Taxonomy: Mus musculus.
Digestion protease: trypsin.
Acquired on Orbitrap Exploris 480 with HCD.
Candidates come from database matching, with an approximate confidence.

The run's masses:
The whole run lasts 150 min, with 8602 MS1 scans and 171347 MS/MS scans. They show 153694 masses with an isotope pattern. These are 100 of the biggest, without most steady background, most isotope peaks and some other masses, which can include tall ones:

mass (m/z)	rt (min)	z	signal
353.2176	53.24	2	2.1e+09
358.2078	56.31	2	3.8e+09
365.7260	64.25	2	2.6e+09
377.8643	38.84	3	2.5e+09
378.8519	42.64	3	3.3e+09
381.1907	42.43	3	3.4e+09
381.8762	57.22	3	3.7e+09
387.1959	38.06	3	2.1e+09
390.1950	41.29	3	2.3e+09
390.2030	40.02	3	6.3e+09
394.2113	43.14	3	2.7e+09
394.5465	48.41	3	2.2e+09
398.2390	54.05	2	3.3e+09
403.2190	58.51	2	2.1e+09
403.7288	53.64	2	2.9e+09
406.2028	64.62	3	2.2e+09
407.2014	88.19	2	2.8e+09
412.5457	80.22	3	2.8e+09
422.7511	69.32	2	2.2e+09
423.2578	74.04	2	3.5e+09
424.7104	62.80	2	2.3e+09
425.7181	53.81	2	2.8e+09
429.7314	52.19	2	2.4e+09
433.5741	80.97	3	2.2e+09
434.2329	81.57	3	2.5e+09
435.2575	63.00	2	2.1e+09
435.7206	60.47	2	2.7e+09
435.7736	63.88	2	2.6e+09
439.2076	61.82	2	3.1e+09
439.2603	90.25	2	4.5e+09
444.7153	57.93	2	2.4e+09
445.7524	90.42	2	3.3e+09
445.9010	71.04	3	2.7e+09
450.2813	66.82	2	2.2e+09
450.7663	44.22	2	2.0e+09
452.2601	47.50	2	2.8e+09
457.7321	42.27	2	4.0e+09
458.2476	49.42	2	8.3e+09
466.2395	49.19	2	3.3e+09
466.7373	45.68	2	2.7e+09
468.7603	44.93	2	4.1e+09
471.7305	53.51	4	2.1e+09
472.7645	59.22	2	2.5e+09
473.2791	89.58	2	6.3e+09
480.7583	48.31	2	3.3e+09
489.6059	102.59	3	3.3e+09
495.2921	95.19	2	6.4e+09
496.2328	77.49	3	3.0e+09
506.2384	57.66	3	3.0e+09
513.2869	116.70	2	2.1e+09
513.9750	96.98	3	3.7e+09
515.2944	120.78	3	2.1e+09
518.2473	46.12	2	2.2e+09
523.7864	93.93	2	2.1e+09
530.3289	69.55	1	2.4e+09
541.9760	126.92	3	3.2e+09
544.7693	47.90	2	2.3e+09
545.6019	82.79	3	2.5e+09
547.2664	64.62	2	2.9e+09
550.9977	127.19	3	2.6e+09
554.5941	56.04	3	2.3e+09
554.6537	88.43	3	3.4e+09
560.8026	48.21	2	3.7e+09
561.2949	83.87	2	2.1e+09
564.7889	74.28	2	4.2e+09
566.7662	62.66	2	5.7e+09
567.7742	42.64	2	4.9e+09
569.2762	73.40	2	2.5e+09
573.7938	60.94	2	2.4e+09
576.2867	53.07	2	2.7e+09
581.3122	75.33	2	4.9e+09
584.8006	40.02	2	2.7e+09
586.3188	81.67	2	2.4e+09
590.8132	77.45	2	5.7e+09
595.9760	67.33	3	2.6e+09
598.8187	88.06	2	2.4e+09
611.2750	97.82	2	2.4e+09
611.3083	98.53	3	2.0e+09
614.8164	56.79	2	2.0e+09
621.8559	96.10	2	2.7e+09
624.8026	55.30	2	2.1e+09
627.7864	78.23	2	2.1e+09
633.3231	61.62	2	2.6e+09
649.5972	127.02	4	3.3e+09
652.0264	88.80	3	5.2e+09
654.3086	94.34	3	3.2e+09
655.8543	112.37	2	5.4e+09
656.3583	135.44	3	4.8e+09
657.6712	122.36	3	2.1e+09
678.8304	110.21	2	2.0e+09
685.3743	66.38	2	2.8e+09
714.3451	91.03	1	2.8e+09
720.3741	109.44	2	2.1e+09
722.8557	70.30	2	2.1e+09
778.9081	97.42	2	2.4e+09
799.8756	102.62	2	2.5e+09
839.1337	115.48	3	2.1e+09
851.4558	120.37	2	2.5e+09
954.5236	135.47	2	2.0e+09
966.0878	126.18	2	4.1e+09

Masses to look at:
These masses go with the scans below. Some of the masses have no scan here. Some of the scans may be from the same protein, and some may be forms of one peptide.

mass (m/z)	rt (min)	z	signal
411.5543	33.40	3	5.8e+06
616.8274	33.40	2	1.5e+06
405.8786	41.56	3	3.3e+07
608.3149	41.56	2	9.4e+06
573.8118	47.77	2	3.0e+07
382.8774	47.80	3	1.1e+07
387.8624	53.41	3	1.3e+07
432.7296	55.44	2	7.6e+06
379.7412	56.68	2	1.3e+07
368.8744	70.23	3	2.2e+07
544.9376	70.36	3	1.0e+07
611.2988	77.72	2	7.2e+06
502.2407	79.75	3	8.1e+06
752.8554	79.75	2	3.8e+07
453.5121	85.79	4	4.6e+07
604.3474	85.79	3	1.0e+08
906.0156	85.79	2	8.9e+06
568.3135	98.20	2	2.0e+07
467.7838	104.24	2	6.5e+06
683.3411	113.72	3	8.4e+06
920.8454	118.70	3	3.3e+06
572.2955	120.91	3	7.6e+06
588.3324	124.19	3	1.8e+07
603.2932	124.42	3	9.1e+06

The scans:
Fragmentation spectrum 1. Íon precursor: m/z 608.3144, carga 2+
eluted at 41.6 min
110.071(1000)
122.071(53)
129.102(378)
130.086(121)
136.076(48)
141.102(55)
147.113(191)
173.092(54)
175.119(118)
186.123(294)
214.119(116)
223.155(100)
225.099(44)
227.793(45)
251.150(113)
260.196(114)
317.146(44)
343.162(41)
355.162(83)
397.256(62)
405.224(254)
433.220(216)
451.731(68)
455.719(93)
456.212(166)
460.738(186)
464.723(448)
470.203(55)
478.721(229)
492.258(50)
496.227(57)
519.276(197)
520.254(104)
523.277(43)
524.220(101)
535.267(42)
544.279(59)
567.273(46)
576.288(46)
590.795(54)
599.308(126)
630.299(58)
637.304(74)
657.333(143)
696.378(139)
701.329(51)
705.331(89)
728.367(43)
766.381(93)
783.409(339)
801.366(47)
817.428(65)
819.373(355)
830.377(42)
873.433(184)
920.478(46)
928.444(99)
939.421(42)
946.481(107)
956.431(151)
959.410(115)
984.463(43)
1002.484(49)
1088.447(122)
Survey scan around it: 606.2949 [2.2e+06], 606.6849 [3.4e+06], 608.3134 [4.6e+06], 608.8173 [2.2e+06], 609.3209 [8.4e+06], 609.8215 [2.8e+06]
Ions assigned: 110.07 [imm. H]; 129.10 [y_1-H2O]; 130.09 [y_1-NH3]; 147.11 [y_1]; 223.16 [internal LH-CO]; 225.10 [internal HS]; 251.15 [internal LH]; 260.20 [y_2]; 397.26 [y_3]; 405.22 [a_4]; 433.22 [b_4]; 451.73 [y_8-H2O 2+]; 460.74 [y_8 2+]; 470.20 [b_9-NH3 2+]; 478.72 [b_9 2+]; 492.26 [a_5]; 520.25 [b_5]; 535.27 [b_10 2+]; 599.31 [precursor-H2O 2+]; 696.38 [y_6]; 705.33 [b_7]; 766.38 [y_7-NH3]; 783.41 [y_7]; 801.37 [b_8-H2O]; 819.37 [b_8]; 920.48 [y_8]; 928.44 [a_9]; 956.43 [b_9]
Sequence: (pyro)-QALHSGQNHLK (near certain, 99%)

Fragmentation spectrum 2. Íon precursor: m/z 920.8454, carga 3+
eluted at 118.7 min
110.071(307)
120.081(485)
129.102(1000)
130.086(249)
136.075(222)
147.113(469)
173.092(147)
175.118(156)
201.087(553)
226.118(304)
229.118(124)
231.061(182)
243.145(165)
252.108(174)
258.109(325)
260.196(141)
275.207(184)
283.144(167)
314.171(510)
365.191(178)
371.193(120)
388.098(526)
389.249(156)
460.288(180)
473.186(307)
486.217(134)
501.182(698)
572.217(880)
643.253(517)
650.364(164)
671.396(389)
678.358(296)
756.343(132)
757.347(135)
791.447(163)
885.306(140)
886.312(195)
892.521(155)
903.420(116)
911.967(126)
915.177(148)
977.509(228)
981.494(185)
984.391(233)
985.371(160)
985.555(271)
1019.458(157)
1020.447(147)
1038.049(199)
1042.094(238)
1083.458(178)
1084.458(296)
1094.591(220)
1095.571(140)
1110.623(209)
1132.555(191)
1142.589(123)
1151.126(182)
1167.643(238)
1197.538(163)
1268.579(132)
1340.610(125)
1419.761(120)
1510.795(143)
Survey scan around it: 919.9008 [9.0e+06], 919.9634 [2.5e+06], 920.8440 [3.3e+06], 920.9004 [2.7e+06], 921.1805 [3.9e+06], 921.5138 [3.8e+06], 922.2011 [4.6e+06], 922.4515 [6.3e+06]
Ions assigned: 110.07 [imm. H]; 129.10 [y_1-H2O]; 130.09 [y_1-NH3]; 147.11 [y_1]; 173.09 [a_2]; 201.09 [b_2]; 275.21 [y_2]; 314.17 [b_3]; 365.19 [internal INH]; 389.25 [y_3]; 460.29 [y_4]; 650.36 [a_6]; 671.40 [y_11 2+]; 678.36 [b_6]; 791.45 [b_7]; 892.52 [y_15 2+]; 915.18 [precursor-NH3 3+]; 977.51 [b_9]; 981.49 [b_17 2+]; 985.56 [y_17 2+]; 1038.05 [b_18 2+]; 1042.09 [y_18 2+]; 1094.59 [b_19 2+]; 1110.62 [y_19 2+]; 1151.13 [b_20 2+]; 1167.64 [y_20 2+]; 1419.76 [b_13]
Sequence: AEIINHLADLLTDQREEILLANKK (near certain, 99%)

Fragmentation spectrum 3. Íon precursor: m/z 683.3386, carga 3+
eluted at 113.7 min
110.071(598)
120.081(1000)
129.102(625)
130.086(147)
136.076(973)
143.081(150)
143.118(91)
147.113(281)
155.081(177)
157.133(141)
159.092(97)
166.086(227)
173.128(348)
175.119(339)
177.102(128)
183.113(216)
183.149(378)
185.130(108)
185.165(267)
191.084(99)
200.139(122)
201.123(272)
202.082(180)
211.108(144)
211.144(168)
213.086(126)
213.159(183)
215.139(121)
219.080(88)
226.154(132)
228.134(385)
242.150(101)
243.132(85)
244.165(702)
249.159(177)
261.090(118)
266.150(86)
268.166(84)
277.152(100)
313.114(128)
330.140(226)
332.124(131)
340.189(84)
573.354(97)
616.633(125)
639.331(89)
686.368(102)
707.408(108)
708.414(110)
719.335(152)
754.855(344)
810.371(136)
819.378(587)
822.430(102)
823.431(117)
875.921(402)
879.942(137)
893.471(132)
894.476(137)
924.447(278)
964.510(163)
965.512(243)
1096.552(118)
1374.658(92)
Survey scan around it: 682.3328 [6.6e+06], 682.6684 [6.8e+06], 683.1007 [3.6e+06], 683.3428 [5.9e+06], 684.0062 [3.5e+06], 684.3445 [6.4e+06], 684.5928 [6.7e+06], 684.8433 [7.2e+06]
Ions assigned: 110.07 [imm. H]; 120.08 [imm. F]; 173.13 [a_2]; 175.12 [y_1]; 183.11 [b_2-H2O]; 201.12 [b_2]; 340.19 [internal PLE]; 573.35 [y_4]; 616.63 [y_15 3+]; 639.33 [y_10 2+]; 719.34 [y_11 2+]; 754.86 [y_12 2+]; 810.37 [y_13-H2O 2+]; 819.38 [y_13 2+]; 875.92 [y_14 2+]; 924.45 [y_15 2+]; 964.51 [y_7-H2O]
Sequence: LSPLEAC(cam)AHSFFDELRR (near certain, 99%)

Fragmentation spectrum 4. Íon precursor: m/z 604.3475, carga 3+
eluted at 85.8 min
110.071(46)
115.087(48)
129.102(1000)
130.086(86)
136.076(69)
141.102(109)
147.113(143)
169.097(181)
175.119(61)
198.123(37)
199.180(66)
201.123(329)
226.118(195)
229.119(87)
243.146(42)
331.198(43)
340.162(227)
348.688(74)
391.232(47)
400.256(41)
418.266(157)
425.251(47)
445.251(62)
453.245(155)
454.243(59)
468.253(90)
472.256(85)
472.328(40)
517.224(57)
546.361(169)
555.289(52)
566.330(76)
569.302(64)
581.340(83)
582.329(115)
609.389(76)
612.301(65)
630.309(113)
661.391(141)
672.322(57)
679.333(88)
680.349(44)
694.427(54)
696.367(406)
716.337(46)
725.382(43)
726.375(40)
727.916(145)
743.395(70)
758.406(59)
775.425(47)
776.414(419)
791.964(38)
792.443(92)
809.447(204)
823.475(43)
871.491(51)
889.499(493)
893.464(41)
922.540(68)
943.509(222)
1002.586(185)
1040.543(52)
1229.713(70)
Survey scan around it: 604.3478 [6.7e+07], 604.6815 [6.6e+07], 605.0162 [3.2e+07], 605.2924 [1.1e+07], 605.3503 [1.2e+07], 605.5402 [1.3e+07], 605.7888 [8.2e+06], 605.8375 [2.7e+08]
Ions assigned: 129.10 [y_1-H2O]; 130.09 [y_1-NH3]; 147.11 [y_1]; 198.12 [internal PQ-CO]; 201.12 [a_2]; 226.12 [internal PQ]; 229.12 [b_2]; 331.20 [y_6 2+]; 340.16 [internal PQN]; 348.69 [b_6 2+]; 400.26 [y_4-H2O]; 418.27 [y_4]; 445.25 [y_8 2+]; 453.25 [internal PQNL]; 468.25 [internal KPQN]; 546.36 [y_5]; 566.33 [internal PQNLL]; 582.33 [b_5]; 661.39 [y_6]; 696.37 [b_6]; 727.92 [y_13 2+]; 758.41 [y_7-H2O]; 776.41 [y_7]; 791.96 [y_14 2+]; 809.45 [b_7]; 871.49 [y_8-H2O]; 889.50 [y_8]; 922.54 [b_8]; 1002.59 [y_9]; 1229.71 [y_11]
Sequence: DLKPQNLLIDDKGTIK (near certain, 99%)

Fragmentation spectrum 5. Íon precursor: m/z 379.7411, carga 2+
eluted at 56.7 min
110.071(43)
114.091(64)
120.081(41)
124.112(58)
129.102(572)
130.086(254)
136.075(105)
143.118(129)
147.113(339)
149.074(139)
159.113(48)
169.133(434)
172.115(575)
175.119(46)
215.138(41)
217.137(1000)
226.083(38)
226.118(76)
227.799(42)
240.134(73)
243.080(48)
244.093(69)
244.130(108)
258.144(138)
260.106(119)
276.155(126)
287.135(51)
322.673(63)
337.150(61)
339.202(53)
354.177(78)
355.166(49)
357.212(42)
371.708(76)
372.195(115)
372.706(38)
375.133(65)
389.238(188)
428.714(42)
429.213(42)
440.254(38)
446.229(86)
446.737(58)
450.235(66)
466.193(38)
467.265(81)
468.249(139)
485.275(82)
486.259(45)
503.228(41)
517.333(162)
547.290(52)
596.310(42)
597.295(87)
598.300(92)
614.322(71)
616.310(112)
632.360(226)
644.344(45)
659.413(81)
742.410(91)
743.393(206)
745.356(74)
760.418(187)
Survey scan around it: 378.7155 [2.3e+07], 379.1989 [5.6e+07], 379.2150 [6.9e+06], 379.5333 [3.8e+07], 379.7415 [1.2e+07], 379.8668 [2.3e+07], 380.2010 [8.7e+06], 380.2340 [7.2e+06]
Ions assigned: 129.10 [y_1-H2O]; 130.09 [y_1-NH3]; 147.11 [y_1]; 159.11 [a_2]; 240.13 [b_3-H2O]; 258.14 [b_3]; 659.41 [y_6]
Sequence: VSAQILK (toss-up, 60%)

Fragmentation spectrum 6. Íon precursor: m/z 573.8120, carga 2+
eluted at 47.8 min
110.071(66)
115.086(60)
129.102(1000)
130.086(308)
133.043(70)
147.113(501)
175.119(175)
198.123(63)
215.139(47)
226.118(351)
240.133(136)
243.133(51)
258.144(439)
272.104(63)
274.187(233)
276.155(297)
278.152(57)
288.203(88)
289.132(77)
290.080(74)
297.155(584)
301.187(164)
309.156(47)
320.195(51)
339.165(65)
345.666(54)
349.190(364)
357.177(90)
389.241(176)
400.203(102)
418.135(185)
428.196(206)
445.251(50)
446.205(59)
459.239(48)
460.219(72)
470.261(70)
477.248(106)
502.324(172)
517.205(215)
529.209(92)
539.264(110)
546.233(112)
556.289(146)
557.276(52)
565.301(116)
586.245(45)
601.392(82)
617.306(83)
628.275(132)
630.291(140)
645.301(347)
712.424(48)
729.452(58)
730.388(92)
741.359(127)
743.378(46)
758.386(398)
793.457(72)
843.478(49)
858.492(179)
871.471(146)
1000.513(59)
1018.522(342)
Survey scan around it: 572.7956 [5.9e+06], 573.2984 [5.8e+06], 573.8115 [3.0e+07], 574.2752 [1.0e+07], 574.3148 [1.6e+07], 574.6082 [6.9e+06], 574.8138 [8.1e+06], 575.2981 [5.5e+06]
Ions assigned: 129.10 [y_1-H2O]; 130.09 [y_1-NH3]; 133.04 [imm. C(cam)]; 147.11 [y_1]; 215.14 [internal IE-CO]; 243.13 [internal IE]; 258.14 [y_2-H2O]; 272.10 [b_2-NH3]; 276.16 [y_2]; 289.13 [b_2]; 290.08 [internal C(cam)E]; 339.17 [internal EQV-H2O]; 357.18 [internal EQV]; 389.24 [y_3]; 470.26 [internal EQVL]; 502.32 [y_4]; 517.21 [internal C(cam)EQV]; 529.21 [b_4-NH3]; 546.23 [b_4]; 565.30 [precursor-NH3 2+]; 601.39 [y_5]; 617.31 [a_5]; 628.28 [b_5-NH3]; 645.30 [b_5]; 712.42 [y_6-NH3]; 729.45 [y_6]; 730.39 [a_6]; 741.36 [b_6-NH3]; 758.39 [b_6]; 843.48 [a_7]; 858.49 [y_7]; 871.47 [b_7]; 1000.51 [b_8]; 1018.52 [y_8]
Sequence: KC(cam)EQVLIEK (near certain, 99%)

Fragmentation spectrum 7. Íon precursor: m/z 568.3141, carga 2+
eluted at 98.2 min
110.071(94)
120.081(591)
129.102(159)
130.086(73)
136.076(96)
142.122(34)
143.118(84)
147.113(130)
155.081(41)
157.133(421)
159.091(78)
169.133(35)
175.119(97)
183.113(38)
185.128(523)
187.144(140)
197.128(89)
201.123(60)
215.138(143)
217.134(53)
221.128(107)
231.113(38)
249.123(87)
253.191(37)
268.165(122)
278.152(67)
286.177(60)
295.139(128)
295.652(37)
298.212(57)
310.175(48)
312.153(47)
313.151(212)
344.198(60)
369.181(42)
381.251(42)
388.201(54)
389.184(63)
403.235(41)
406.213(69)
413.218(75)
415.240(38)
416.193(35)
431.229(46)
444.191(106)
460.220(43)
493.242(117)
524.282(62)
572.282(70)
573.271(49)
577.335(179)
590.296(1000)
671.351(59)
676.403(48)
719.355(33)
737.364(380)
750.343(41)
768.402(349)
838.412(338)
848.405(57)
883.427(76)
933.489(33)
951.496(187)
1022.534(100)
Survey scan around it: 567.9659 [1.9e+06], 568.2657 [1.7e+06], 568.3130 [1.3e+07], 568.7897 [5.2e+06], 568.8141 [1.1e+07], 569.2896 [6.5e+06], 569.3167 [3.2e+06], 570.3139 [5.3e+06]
Ions assigned: 120.08 [imm. F]; 129.10 [y_1-H2O]; 130.09 [y_1-NH3]; 147.11 [y_1]; 157.13 [a_2]; 185.13 [b_2]; 187.14 [internal LT-CO]; 197.13 [internal LT-H2O]; 215.14 [internal LT]; 221.13 [internal TF-CO]; 231.11 [internal TF-H2O]; 249.12 [internal TF]; 268.17 [internal ALT-H2O]; 278.15 [y_2]; 286.18 [internal ALT]; 295.14 [internal PSQ-H2O]; 295.65 [y_5 2+]; 298.21 [b_3]; 313.15 [internal PSQ]; 381.25 [b_4-H2O]; 388.20 [y_3-H2O]; 389.18 [y_3-NH3]; 406.21 [y_3]; 444.19 [internal PSQM]; 460.22 [internal FPSQ]; 493.24 [y_4]; 572.28 [y_5-H2O]; 573.27 [y_5-NH3]; 590.30 [y_5]; 719.36 [y_6-H2O]; 737.36 [y_6]; 838.41 [y_7]; 933.49 [y_8-H2O]; 951.50 [y_8]; 1022.53 [y_9]
Sequence: LALTFPSQMK (near certain, 99%)

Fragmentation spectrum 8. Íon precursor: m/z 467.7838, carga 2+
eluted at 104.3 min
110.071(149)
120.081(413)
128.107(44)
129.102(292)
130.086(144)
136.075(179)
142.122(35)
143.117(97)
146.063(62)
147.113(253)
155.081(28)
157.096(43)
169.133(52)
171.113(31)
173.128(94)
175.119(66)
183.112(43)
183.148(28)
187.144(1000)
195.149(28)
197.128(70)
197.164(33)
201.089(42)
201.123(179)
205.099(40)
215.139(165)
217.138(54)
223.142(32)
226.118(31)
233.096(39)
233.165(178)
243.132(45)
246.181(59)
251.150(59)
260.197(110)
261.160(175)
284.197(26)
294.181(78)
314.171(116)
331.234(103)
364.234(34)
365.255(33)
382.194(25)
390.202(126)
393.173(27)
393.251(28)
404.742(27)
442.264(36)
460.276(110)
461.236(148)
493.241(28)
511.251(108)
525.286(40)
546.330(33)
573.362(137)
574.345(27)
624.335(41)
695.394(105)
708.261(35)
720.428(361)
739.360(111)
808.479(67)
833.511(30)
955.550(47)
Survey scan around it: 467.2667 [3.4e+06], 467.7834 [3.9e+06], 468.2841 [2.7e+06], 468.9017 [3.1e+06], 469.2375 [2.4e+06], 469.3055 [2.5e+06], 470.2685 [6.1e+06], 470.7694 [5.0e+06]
Ions assigned: 120.08 [imm. F]; 129.10 [y_1-H2O]; 130.09 [y_1-NH3]; 147.11 [y_1]; 187.14 [a_2]; 197.13 [b_2-H2O]; 201.09 [internal EA]; 215.14 [b_2]; 233.17 [internal LF-CO]; 243.13 [internal LE]; 260.20 [y_2]; 261.16 [internal LF]; 314.17 [internal LEA]; 331.23 [y_3]; 390.20 [internal FLE]; 442.26 [y_4-H2O]; 460.28 [y_4]; 461.24 [internal FLEA]; 573.36 [y_5]; 720.43 [y_6]; 833.51 [y_7]
Sequence: TLFLEALK (near certain, 99%)
Another precursor seems to contribute: VTMLFLGLHNVR (3+), giving 175.12 [y_1]; 201.12 [b_2]; 525.29 [y_4]; 695.39 [y_6]; 808.48 [y_7]; 955.55 [y_8]

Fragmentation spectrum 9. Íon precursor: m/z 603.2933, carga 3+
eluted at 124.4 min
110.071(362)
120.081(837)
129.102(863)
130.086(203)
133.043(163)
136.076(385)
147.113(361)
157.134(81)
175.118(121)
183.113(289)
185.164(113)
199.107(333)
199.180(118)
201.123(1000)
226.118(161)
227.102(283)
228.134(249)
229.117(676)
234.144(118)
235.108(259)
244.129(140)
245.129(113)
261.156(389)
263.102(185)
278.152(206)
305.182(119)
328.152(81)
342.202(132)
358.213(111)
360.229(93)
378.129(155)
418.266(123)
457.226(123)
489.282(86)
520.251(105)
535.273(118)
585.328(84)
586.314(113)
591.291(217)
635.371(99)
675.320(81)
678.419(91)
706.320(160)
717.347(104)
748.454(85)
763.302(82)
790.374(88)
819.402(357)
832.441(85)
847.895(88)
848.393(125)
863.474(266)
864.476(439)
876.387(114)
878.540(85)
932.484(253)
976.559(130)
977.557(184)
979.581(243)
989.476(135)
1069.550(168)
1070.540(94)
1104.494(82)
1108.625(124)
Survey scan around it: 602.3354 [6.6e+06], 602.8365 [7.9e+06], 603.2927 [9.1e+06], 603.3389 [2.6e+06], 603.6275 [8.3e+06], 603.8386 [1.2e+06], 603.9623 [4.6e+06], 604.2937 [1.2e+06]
Ions assigned: 110.07 [imm. H]; 120.08 [imm. F]; 129.10 [y_1-H2O]; 130.09 [y_1-NH3]; 133.04 [imm. C(cam)]; 147.11 [y_1]; 201.12 [a_2]; 229.12 [b_2]; 235.11 [internal DF-CO]; 244.13 [y_2-NH3]; 261.16 [y_2]; 263.10 [internal DF]; 342.20 [internal LLD]; 360.23 [y_3]; 378.13 [internal DFD]; 520.25 [y_4]; 535.27 [y_9 2+]; 591.29 [y_5]; 706.32 [y_6]; 790.37 [y_13 2+]; 819.40 [y_7]; 847.90 [y_14 2+]; 848.39 [a_7]; 876.39 [b_7]; 932.48 [y_8]; 989.48 [b_8]; 1069.55 [y_9]
Sequence: IDFDFTHLLDAC(cam)VNK (near certain, 99%)

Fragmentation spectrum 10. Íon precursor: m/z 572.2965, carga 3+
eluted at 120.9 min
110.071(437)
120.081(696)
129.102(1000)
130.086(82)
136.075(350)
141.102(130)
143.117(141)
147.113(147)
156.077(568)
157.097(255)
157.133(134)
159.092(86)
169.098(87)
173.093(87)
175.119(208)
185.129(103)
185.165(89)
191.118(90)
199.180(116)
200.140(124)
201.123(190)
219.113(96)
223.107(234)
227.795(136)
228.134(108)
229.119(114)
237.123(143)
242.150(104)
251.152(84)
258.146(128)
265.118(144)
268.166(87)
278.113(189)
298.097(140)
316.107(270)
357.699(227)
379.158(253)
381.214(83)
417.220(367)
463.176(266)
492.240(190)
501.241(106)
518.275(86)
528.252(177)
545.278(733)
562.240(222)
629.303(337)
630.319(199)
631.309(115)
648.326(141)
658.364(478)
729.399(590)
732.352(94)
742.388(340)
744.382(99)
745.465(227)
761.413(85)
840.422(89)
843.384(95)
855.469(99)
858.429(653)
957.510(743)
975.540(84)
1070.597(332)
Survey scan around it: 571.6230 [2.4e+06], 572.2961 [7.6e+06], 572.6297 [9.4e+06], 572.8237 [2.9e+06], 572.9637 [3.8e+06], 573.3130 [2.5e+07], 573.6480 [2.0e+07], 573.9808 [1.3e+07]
Ions assigned: 110.07 [imm. H]; 120.08 [imm. F]; 136.08 [imm. Y]; 156.08 [y_1]; 223.11 [a_2]; 298.10 [y_2-H2O]; 316.11 [y_2]; 463.18 [y_3]; 501.24 [b_4]; 562.24 [y_4]; 629.30 [b_5]; 732.35 [y_6]; 742.39 [b_6]; 843.38 [y_7-NH3]; 855.47 [b_7]
Sequence: SYLHQILQGIVFC(cam)H (near certain, 99%)

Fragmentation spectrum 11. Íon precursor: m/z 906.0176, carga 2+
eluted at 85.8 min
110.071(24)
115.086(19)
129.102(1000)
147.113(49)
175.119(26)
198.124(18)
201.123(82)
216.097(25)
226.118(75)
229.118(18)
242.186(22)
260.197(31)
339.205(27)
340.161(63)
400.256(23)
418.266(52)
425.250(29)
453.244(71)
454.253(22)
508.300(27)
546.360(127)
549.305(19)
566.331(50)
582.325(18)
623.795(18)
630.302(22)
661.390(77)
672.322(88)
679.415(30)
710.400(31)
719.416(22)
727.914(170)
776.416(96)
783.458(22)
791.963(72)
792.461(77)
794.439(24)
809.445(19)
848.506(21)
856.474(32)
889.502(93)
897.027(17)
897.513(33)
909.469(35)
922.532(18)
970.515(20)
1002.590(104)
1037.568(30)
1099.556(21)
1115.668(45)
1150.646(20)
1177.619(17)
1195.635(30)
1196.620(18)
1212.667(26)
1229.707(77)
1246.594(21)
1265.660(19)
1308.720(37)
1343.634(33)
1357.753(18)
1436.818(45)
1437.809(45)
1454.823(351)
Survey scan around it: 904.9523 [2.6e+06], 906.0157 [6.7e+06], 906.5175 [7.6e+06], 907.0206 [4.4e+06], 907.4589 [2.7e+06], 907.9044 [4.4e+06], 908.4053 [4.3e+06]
Same neutral mass as scan 4, at another charge and at about the same time. Recurring here: scan 4's y_5, y_6, y_7, y_8, y_9, y_11, y_13 2+ and y_14 2+.
Ions assigned: 129.10 [y_1-H2O]; 147.11 [y_1]; 198.12 [internal PQ-CO]; 201.12 [a_2]; 226.12 [internal PQ]; 229.12 [b_2]; 242.19 [y_2-H2O]; 260.20 [y_2]; 339.21 [b_3-H2O]; 340.16 [internal PQN]; 400.26 [y_4-H2O]; 418.27 [y_4]; 453.24 [internal PQNL]; 546.36 [y_5]; 566.33 [internal PQNLL]; 582.33 [b_5]; 661.39 [y_6]; 679.42 [internal PQNLLI]; 727.91 [y_13 2+]; 776.42 [y_7]; 783.46 [y_14-NH3 2+]; 791.96 [y_14 2+]; 792.46 [y_14 2+ 13C]; 809.45 [b_7]; 848.51 [y_15 2+]; 889.50 [y_8]; 897.51 [precursor-NH3 2+]; 922.53 [b_8]; 1002.59 [y_9]; 1115.67 [y_10]; 1150.65 [b_10]; 1212.67 [y_11-NH3]; 1229.71 [y_11]; 1265.66 [b_11]; 1357.75 [y_12]; 1436.82 [y_13-H2O]; 1437.81 [y_13-NH3]; 1454.82 [y_13]
Sequence: DLKPQNLLIDDKGTIK (near certain, 99%)

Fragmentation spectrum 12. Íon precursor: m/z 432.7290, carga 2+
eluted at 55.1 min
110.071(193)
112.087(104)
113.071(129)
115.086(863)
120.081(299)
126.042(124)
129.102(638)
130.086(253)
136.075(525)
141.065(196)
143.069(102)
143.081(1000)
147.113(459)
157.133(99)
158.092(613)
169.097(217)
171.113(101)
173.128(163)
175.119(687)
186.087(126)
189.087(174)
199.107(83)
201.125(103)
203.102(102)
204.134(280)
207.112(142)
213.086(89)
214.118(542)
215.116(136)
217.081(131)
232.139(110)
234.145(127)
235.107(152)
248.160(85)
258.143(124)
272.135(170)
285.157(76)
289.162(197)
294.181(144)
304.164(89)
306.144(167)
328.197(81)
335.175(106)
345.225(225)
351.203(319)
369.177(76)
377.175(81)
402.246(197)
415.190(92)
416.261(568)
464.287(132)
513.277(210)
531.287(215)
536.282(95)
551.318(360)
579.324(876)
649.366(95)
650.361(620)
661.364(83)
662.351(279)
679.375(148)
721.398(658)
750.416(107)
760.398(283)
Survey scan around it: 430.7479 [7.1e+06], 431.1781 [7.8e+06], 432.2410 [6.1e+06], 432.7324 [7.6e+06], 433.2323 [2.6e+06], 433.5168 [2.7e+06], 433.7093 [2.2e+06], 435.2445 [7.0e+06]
Ions assigned: 120.08 [imm. F]; 129.10 [y_1-H2O]; 130.09 [y_1-NH3]; 147.11 [y_1]; 158.09 [a_2]; 186.09 [b_2]; 258.14 [internal SLG]; 294.18 [y_2]; 351.20 [y_3]; 464.29 [y_4]; 551.32 [y_5]; 661.36 [y_6-H2O]; 662.35 [y_6-NH3]; 679.38 [y_6]; 750.42 [y_7]
Sequence: NAQSLGFK (very likely, 90%)

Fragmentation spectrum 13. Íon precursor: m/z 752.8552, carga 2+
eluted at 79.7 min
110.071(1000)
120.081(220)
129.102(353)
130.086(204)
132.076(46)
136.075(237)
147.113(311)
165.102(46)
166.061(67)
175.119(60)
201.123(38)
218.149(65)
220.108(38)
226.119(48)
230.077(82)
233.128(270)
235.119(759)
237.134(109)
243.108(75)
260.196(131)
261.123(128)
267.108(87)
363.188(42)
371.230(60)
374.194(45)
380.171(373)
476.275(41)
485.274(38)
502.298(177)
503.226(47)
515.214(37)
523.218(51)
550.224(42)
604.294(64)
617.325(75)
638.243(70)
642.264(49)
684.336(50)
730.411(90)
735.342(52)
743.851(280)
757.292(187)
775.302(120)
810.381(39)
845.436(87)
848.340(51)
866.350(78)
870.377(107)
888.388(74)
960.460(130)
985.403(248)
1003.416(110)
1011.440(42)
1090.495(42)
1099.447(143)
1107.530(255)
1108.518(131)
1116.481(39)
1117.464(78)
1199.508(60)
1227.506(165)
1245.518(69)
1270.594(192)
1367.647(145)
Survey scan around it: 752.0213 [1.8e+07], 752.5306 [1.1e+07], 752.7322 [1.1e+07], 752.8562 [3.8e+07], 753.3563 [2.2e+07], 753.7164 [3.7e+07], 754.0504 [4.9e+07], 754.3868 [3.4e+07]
Ions assigned: 110.07 [imm. H]; 120.08 [imm. F]; 129.10 [y_1-H2O]; 130.09 [y_1-NH3]; 136.08 [imm. Y]; 147.11 [y_1]; 230.08 [internal DN]; 233.13 [internal PY-CO]; 235.12 [b_2]; 243.11 [internal NQ]; 260.20 [y_2]; 261.12 [internal PY]; 371.23 [y_3-NH3]; 380.17 [b_3-H2O]; 485.27 [y_4-NH3]; 502.30 [y_4]; 523.22 [internal PYFD]; 550.22 [b_9-H2O 2+]; 617.33 [y_5]; 638.24 [internal PYFDD]; 642.26 [b_5-H2O]; 730.41 [y_6]; 743.85 [precursor-H2O 2+]; 757.29 [b_6-H2O]; 775.30 [b_6]; 845.44 [y_7]; 870.38 [b_7-H2O]; 888.39 [b_7]; 960.46 [y_8]; 985.40 [b_8-H2O]; 1003.42 [b_8]; 1090.50 [y_9-NH3]; 1099.45 [b_9-H2O]; 1107.53 [y_9]; 1117.46 [b_9]; 1227.51 [b_10-H2O]; 1245.52 [b_10]; 1270.59 [y_10]; 1367.65 [y_11]
Sequence: HPYFDDLDNQIK (near certain, 99%)

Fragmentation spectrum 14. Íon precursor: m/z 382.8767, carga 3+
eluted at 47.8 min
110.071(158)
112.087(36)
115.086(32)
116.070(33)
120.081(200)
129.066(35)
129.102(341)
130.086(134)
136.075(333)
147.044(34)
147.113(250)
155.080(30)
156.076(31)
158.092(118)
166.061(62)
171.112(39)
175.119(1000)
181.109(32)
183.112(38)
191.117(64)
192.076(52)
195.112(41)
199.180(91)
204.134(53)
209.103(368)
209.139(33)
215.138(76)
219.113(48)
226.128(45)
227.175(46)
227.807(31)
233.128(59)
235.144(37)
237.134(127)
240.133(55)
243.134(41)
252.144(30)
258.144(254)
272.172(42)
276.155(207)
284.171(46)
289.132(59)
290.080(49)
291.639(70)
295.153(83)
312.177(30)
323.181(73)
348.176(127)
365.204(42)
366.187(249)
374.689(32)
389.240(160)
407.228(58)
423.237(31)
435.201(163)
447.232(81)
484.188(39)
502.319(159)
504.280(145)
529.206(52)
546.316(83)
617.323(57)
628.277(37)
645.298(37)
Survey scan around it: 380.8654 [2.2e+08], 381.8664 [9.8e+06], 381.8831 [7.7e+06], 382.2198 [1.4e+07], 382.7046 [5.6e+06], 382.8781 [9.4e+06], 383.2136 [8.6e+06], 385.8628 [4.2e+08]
The same neutral mass as scan 6, in a different charge state and at about the same time. Shared peaks include that scan's b_2, b_5, y_1, y_2, y_3 and y_4.
Ions assigned: 129.10 [y_1-H2O]; 130.09 [y_1-NH3]; 147.11 [y_1]; 258.14 [y_2-H2O]; 276.16 [y_2]; 289.13 [b_2]; 389.24 [y_3]; 502.32 [y_4]; 529.21 [b_4-NH3]; 628.28 [b_5-NH3]; 645.30 [b_5]
Sequence: KC(cam)EQVLIEK (near certain, 99%)

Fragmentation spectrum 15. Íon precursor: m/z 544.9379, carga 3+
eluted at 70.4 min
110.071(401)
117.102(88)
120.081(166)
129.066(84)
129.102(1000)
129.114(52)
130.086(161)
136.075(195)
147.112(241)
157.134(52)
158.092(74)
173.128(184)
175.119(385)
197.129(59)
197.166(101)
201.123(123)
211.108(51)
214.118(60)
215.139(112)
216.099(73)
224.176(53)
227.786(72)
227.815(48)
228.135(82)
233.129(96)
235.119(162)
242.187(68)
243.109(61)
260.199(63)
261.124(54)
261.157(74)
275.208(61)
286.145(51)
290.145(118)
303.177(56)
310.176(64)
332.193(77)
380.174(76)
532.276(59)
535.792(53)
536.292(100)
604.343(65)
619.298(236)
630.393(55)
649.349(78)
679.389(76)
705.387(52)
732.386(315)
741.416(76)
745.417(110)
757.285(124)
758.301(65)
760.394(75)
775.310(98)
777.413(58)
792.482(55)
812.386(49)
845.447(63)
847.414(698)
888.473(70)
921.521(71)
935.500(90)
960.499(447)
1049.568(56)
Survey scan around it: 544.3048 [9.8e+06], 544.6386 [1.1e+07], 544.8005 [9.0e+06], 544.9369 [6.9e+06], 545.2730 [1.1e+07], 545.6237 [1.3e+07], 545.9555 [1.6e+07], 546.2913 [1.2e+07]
Against scan 13, the neutral mass is about 128.10 Da heavier. Shared peaks include that scan's b_2, b_6 and y_1. Moved by the same mass: scan 13's y_4 to 630.39 (y_5 here), y_5 to 745.42 (y_6 here).
Ions assigned: 110.07 [imm. H]; 120.08 [imm. F]; 129.10 [y_1-H2O]; 130.09 [y_1-NH3]; 136.08 [imm. Y]; 147.11 [y_1]; 235.12 [b_2]; 275.21 [y_2]; 380.17 [b_3-H2O]; 630.39 [y_5]; 745.42 [y_6]; 757.29 [b_6-H2O]; 775.31 [b_6]
Sequence: HPYFDDLDNQIKK (near certain, 99%)

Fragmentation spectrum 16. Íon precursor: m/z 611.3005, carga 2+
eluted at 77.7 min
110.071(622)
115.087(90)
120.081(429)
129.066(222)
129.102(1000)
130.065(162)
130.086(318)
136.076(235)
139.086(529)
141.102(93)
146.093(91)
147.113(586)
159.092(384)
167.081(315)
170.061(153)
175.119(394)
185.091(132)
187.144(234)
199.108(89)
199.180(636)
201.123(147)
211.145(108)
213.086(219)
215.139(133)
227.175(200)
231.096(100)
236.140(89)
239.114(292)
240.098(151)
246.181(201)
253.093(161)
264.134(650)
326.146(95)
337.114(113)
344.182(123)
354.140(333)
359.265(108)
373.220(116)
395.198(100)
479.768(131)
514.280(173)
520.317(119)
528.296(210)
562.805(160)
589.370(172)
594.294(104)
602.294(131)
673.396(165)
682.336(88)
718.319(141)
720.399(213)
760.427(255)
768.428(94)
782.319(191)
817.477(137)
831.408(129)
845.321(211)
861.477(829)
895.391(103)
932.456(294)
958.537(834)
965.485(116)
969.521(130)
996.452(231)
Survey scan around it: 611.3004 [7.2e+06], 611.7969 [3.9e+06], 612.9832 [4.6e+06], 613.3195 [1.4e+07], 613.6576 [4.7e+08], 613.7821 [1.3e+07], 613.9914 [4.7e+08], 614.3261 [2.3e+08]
Ions assigned: 129.10 [y_1-H2O]; 130.09 [y_1-NH3]; 147.11 [y_1]; 239.11 [b_2-H2O]; 240.10 [b_2-NH3]; 246.18 [y_2]; 354.14 [b_3-NH3]; 359.27 [y_3]; 602.29 [precursor-H2O 2+]; 720.40 [y_6]; 845.32 [b_7-H2O]; 965.49 [y_8]
Sequence: QQNMMTEIVK (near certain, 99%)

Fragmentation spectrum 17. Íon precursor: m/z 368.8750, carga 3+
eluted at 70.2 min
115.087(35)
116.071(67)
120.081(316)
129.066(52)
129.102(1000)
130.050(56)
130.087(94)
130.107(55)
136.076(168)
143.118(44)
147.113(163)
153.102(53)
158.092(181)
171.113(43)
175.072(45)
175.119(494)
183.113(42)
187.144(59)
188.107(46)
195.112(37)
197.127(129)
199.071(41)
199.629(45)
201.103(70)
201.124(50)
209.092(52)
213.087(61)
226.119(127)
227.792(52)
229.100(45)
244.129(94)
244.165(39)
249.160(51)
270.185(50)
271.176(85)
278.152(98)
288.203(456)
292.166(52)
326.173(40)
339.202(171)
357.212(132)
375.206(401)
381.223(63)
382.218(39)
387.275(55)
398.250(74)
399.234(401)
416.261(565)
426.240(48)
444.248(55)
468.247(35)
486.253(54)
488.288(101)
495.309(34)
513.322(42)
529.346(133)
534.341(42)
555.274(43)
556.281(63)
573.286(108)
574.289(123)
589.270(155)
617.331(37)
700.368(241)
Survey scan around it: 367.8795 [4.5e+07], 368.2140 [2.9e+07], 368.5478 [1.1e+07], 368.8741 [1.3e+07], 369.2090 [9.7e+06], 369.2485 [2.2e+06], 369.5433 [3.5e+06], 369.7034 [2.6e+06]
Ions assigned: 129.10 [y_1-H2O]; 130.09 [y_1-NH3]; 130.11 [y_1-H2O 13C]; 136.08 [imm. Y]; 147.11 [y_1]; 188.11 [y_3 2+]; 249.16 [a_2]; 278.15 [y_2]; 375.21 [y_3]; 488.29 [y_4]; 617.33 [b_5]; 700.37 [y_6]
Sequence: LYKPDIPMK (near certain, 99%)

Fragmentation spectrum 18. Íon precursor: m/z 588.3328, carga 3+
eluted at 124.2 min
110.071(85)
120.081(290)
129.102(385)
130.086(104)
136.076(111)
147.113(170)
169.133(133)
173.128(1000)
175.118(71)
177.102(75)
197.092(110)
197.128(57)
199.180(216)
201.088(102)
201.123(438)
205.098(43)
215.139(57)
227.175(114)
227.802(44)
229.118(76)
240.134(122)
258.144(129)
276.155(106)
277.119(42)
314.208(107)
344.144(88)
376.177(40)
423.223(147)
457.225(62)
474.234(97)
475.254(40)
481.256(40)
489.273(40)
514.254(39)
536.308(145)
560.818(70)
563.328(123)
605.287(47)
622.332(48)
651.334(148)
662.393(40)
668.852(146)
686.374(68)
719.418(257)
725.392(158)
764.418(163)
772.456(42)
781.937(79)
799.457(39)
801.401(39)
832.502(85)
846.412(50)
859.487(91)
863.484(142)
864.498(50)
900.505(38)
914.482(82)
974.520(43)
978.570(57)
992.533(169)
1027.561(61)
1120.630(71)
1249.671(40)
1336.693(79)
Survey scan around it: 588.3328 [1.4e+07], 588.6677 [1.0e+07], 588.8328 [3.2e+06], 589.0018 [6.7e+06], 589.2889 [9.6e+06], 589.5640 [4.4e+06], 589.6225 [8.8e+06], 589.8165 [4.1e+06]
Ions assigned: 120.08 [imm. F]; 129.10 [y_1-H2O]; 130.09 [y_1-NH3]; 147.11 [y_1]; 173.13 [a_2]; 199.18 [internal LI-CO]; 201.12 [b_2]; 227.18 [internal LI]; 229.12 [internal EV]; 258.14 [y_2-H2O]; 276.16 [y_2]; 277.12 [internal FE]; 314.21 [b_3]; 423.22 [y_3]; 489.27 [internal LDLF]; 536.31 [y_4]; 560.82 [y_9 2+]; 651.33 [y_5]; 668.85 [y_11 2+]; 725.39 [y_12 2+]; 764.42 [y_6]; 781.94 [y_13 2+]; 863.48 [y_7]; 900.51 [b_8]; 974.52 [y_8-H2O]; 992.53 [y_8]; 1120.63 [y_9]; 1249.67 [y_10]; 1336.69 [y_11]
Sequence: SLILSEKEVLDLFEK (near certain, 99%)

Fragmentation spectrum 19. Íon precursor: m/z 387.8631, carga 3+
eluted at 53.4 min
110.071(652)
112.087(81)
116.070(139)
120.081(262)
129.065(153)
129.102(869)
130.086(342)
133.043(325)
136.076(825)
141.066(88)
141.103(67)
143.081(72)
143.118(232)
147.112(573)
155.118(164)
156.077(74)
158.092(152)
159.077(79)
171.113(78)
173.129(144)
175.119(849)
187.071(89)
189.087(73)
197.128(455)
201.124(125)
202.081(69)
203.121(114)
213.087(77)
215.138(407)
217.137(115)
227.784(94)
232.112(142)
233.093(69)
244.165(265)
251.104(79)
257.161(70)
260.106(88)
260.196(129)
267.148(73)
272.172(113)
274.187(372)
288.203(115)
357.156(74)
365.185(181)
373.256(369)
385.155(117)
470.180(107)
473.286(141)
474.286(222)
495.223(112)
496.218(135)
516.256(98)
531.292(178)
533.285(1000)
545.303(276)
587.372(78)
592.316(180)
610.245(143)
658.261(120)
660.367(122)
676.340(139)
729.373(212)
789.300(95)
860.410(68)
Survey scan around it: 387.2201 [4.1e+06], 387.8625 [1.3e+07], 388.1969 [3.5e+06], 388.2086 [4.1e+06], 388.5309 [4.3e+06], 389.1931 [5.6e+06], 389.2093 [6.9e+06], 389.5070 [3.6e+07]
Ions assigned: 110.07 [imm. H]; 129.10 [y_1-H2O]; 130.09 [y_1-NH3]; 147.11 [y_1]; 173.13 [a_2]; 201.12 [b_2]; 260.20 [y_2]; 365.19 [y_6 2+]; 592.32 [y_5]; 729.37 [y_6]; 860.41 [y_7]
Sequence: LSTMHSNMLK (near certain, 99%)

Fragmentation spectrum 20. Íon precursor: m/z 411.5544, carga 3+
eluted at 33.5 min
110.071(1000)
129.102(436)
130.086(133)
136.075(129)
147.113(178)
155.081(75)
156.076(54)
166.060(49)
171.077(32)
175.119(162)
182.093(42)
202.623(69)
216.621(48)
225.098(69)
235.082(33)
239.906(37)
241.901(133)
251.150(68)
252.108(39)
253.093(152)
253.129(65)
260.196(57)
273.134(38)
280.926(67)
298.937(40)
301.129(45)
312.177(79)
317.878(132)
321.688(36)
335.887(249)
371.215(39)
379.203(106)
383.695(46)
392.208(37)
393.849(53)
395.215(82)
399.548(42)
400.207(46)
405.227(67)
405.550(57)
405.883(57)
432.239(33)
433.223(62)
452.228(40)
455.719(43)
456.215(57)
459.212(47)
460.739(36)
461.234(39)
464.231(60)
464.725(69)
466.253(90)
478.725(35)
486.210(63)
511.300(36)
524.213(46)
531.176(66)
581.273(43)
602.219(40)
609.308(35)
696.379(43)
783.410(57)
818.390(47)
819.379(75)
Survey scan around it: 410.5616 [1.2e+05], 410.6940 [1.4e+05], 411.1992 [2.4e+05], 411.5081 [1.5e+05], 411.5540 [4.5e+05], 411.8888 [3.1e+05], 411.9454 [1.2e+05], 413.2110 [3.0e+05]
Compared with scan 1, this peptide measures about 17.03 Da heavier. The peaks in common include that scan's y_1, y_2, y_6, y_7 and y_8 2+.
Ions assigned: 110.07 [imm. H]; 129.10 [y_1-H2O]; 130.09 [y_1-NH3]; 147.11 [y_1]; 182.09 [b_2-H2O]; 216.62 [b_4-H2O 2+]; 260.20 [y_2]; 383.70 [y_7-NH3 2+]; 392.21 [y_7 2+]; 405.55 [precursor-H2O 3+]; 405.88 [precursor-NH3 3+]; 432.24 [b_4-H2O]; 433.22 [b_4-NH3]; 452.23 [y_8-NH3 2+]; 460.74 [y_8 2+]; 478.73 [b_9-NH3 2+]; 511.30 [y_4]; 696.38 [y_6]; 783.41 [y_7]; 818.39 [b_8-H2O]; 819.38 [b_8-NH3]
Sequence: QALHSGQNHLK (near certain, 99%)

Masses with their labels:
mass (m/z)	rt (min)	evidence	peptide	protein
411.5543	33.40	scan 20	QALHSGQNHLK	Aldh18a1
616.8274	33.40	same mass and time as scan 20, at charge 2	QALHSGQNHLK	Aldh18a1
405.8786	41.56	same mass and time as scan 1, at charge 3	(pyro)-QALHSGQNHLK	Aldh18a1
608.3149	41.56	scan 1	(pyro)-QALHSGQNHLK	Aldh18a1
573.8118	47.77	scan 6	KC(cam)EQVLIEK	Cul1
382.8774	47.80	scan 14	KC(cam)EQVLIEK	Cul1
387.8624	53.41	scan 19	LSTMHSNMLK	Diaph2
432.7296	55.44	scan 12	NAQSLGFK	Diaph2
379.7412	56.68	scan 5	VSAQILK (uncertain)	Diaph2, if the peptide is right
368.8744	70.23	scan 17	LYKPDIPMK	Diaph2
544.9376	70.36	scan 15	HPYFDDLDNQIKK	Cdk1
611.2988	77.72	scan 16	QQNMMTEIVK	Diaph2
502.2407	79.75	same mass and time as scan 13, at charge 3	HPYFDDLDNQIK	Cdk1
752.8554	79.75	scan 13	HPYFDDLDNQIK	Cdk1
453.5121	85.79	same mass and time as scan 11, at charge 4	DLKPQNLLIDDKGTIK	Cdk1
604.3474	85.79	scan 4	DLKPQNLLIDDKGTIK	Cdk1
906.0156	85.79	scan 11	DLKPQNLLIDDKGTIK	Cdk1
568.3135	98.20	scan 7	LALTFPSQMK	Diaph2
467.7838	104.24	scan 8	TLFLEALK	Diaph2
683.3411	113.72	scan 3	LSPLEAC(cam)AHSFFDELRR	Gsk3a
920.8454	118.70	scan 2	AEIINHLADLLTDQREEILLANKK	Aldh18a1
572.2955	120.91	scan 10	SYLHQILQGIVFC(cam)H	Cdk1
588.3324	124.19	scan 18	SLILSEKEVLDLFEK	Diaph2
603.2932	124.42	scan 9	IDFDFTHLLDAC(cam)VNK	Diaph2

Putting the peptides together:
- Scans 1, 2 and 20: 2 peptides of Delta-1-pyrroline-5-carboxylate synthase (Aldh18a1, Q9Z110). These scans cover residues 139-149 and 386-409 of its 795 residues.
- Scans 4, 10, 11, 13 and 15: 4 peptides of Cyclin-dependent kinase 1 (Cdk1, P11440). These scans cover residues 107-120, 128-143 and 284-296 of its 297 residues.
- Scans 7, 8, 9, 12, 16, 17, 18 and 19: 8 peptides of Protein diaphanous homolog 2 (Diaph2, O70566). These scans cover residues 90-104, 267-276, 472-486, 628-636, 671-680, 847-854, 958-967 and 997-1004 of its 1098 residues. Scan 5 may belong here too.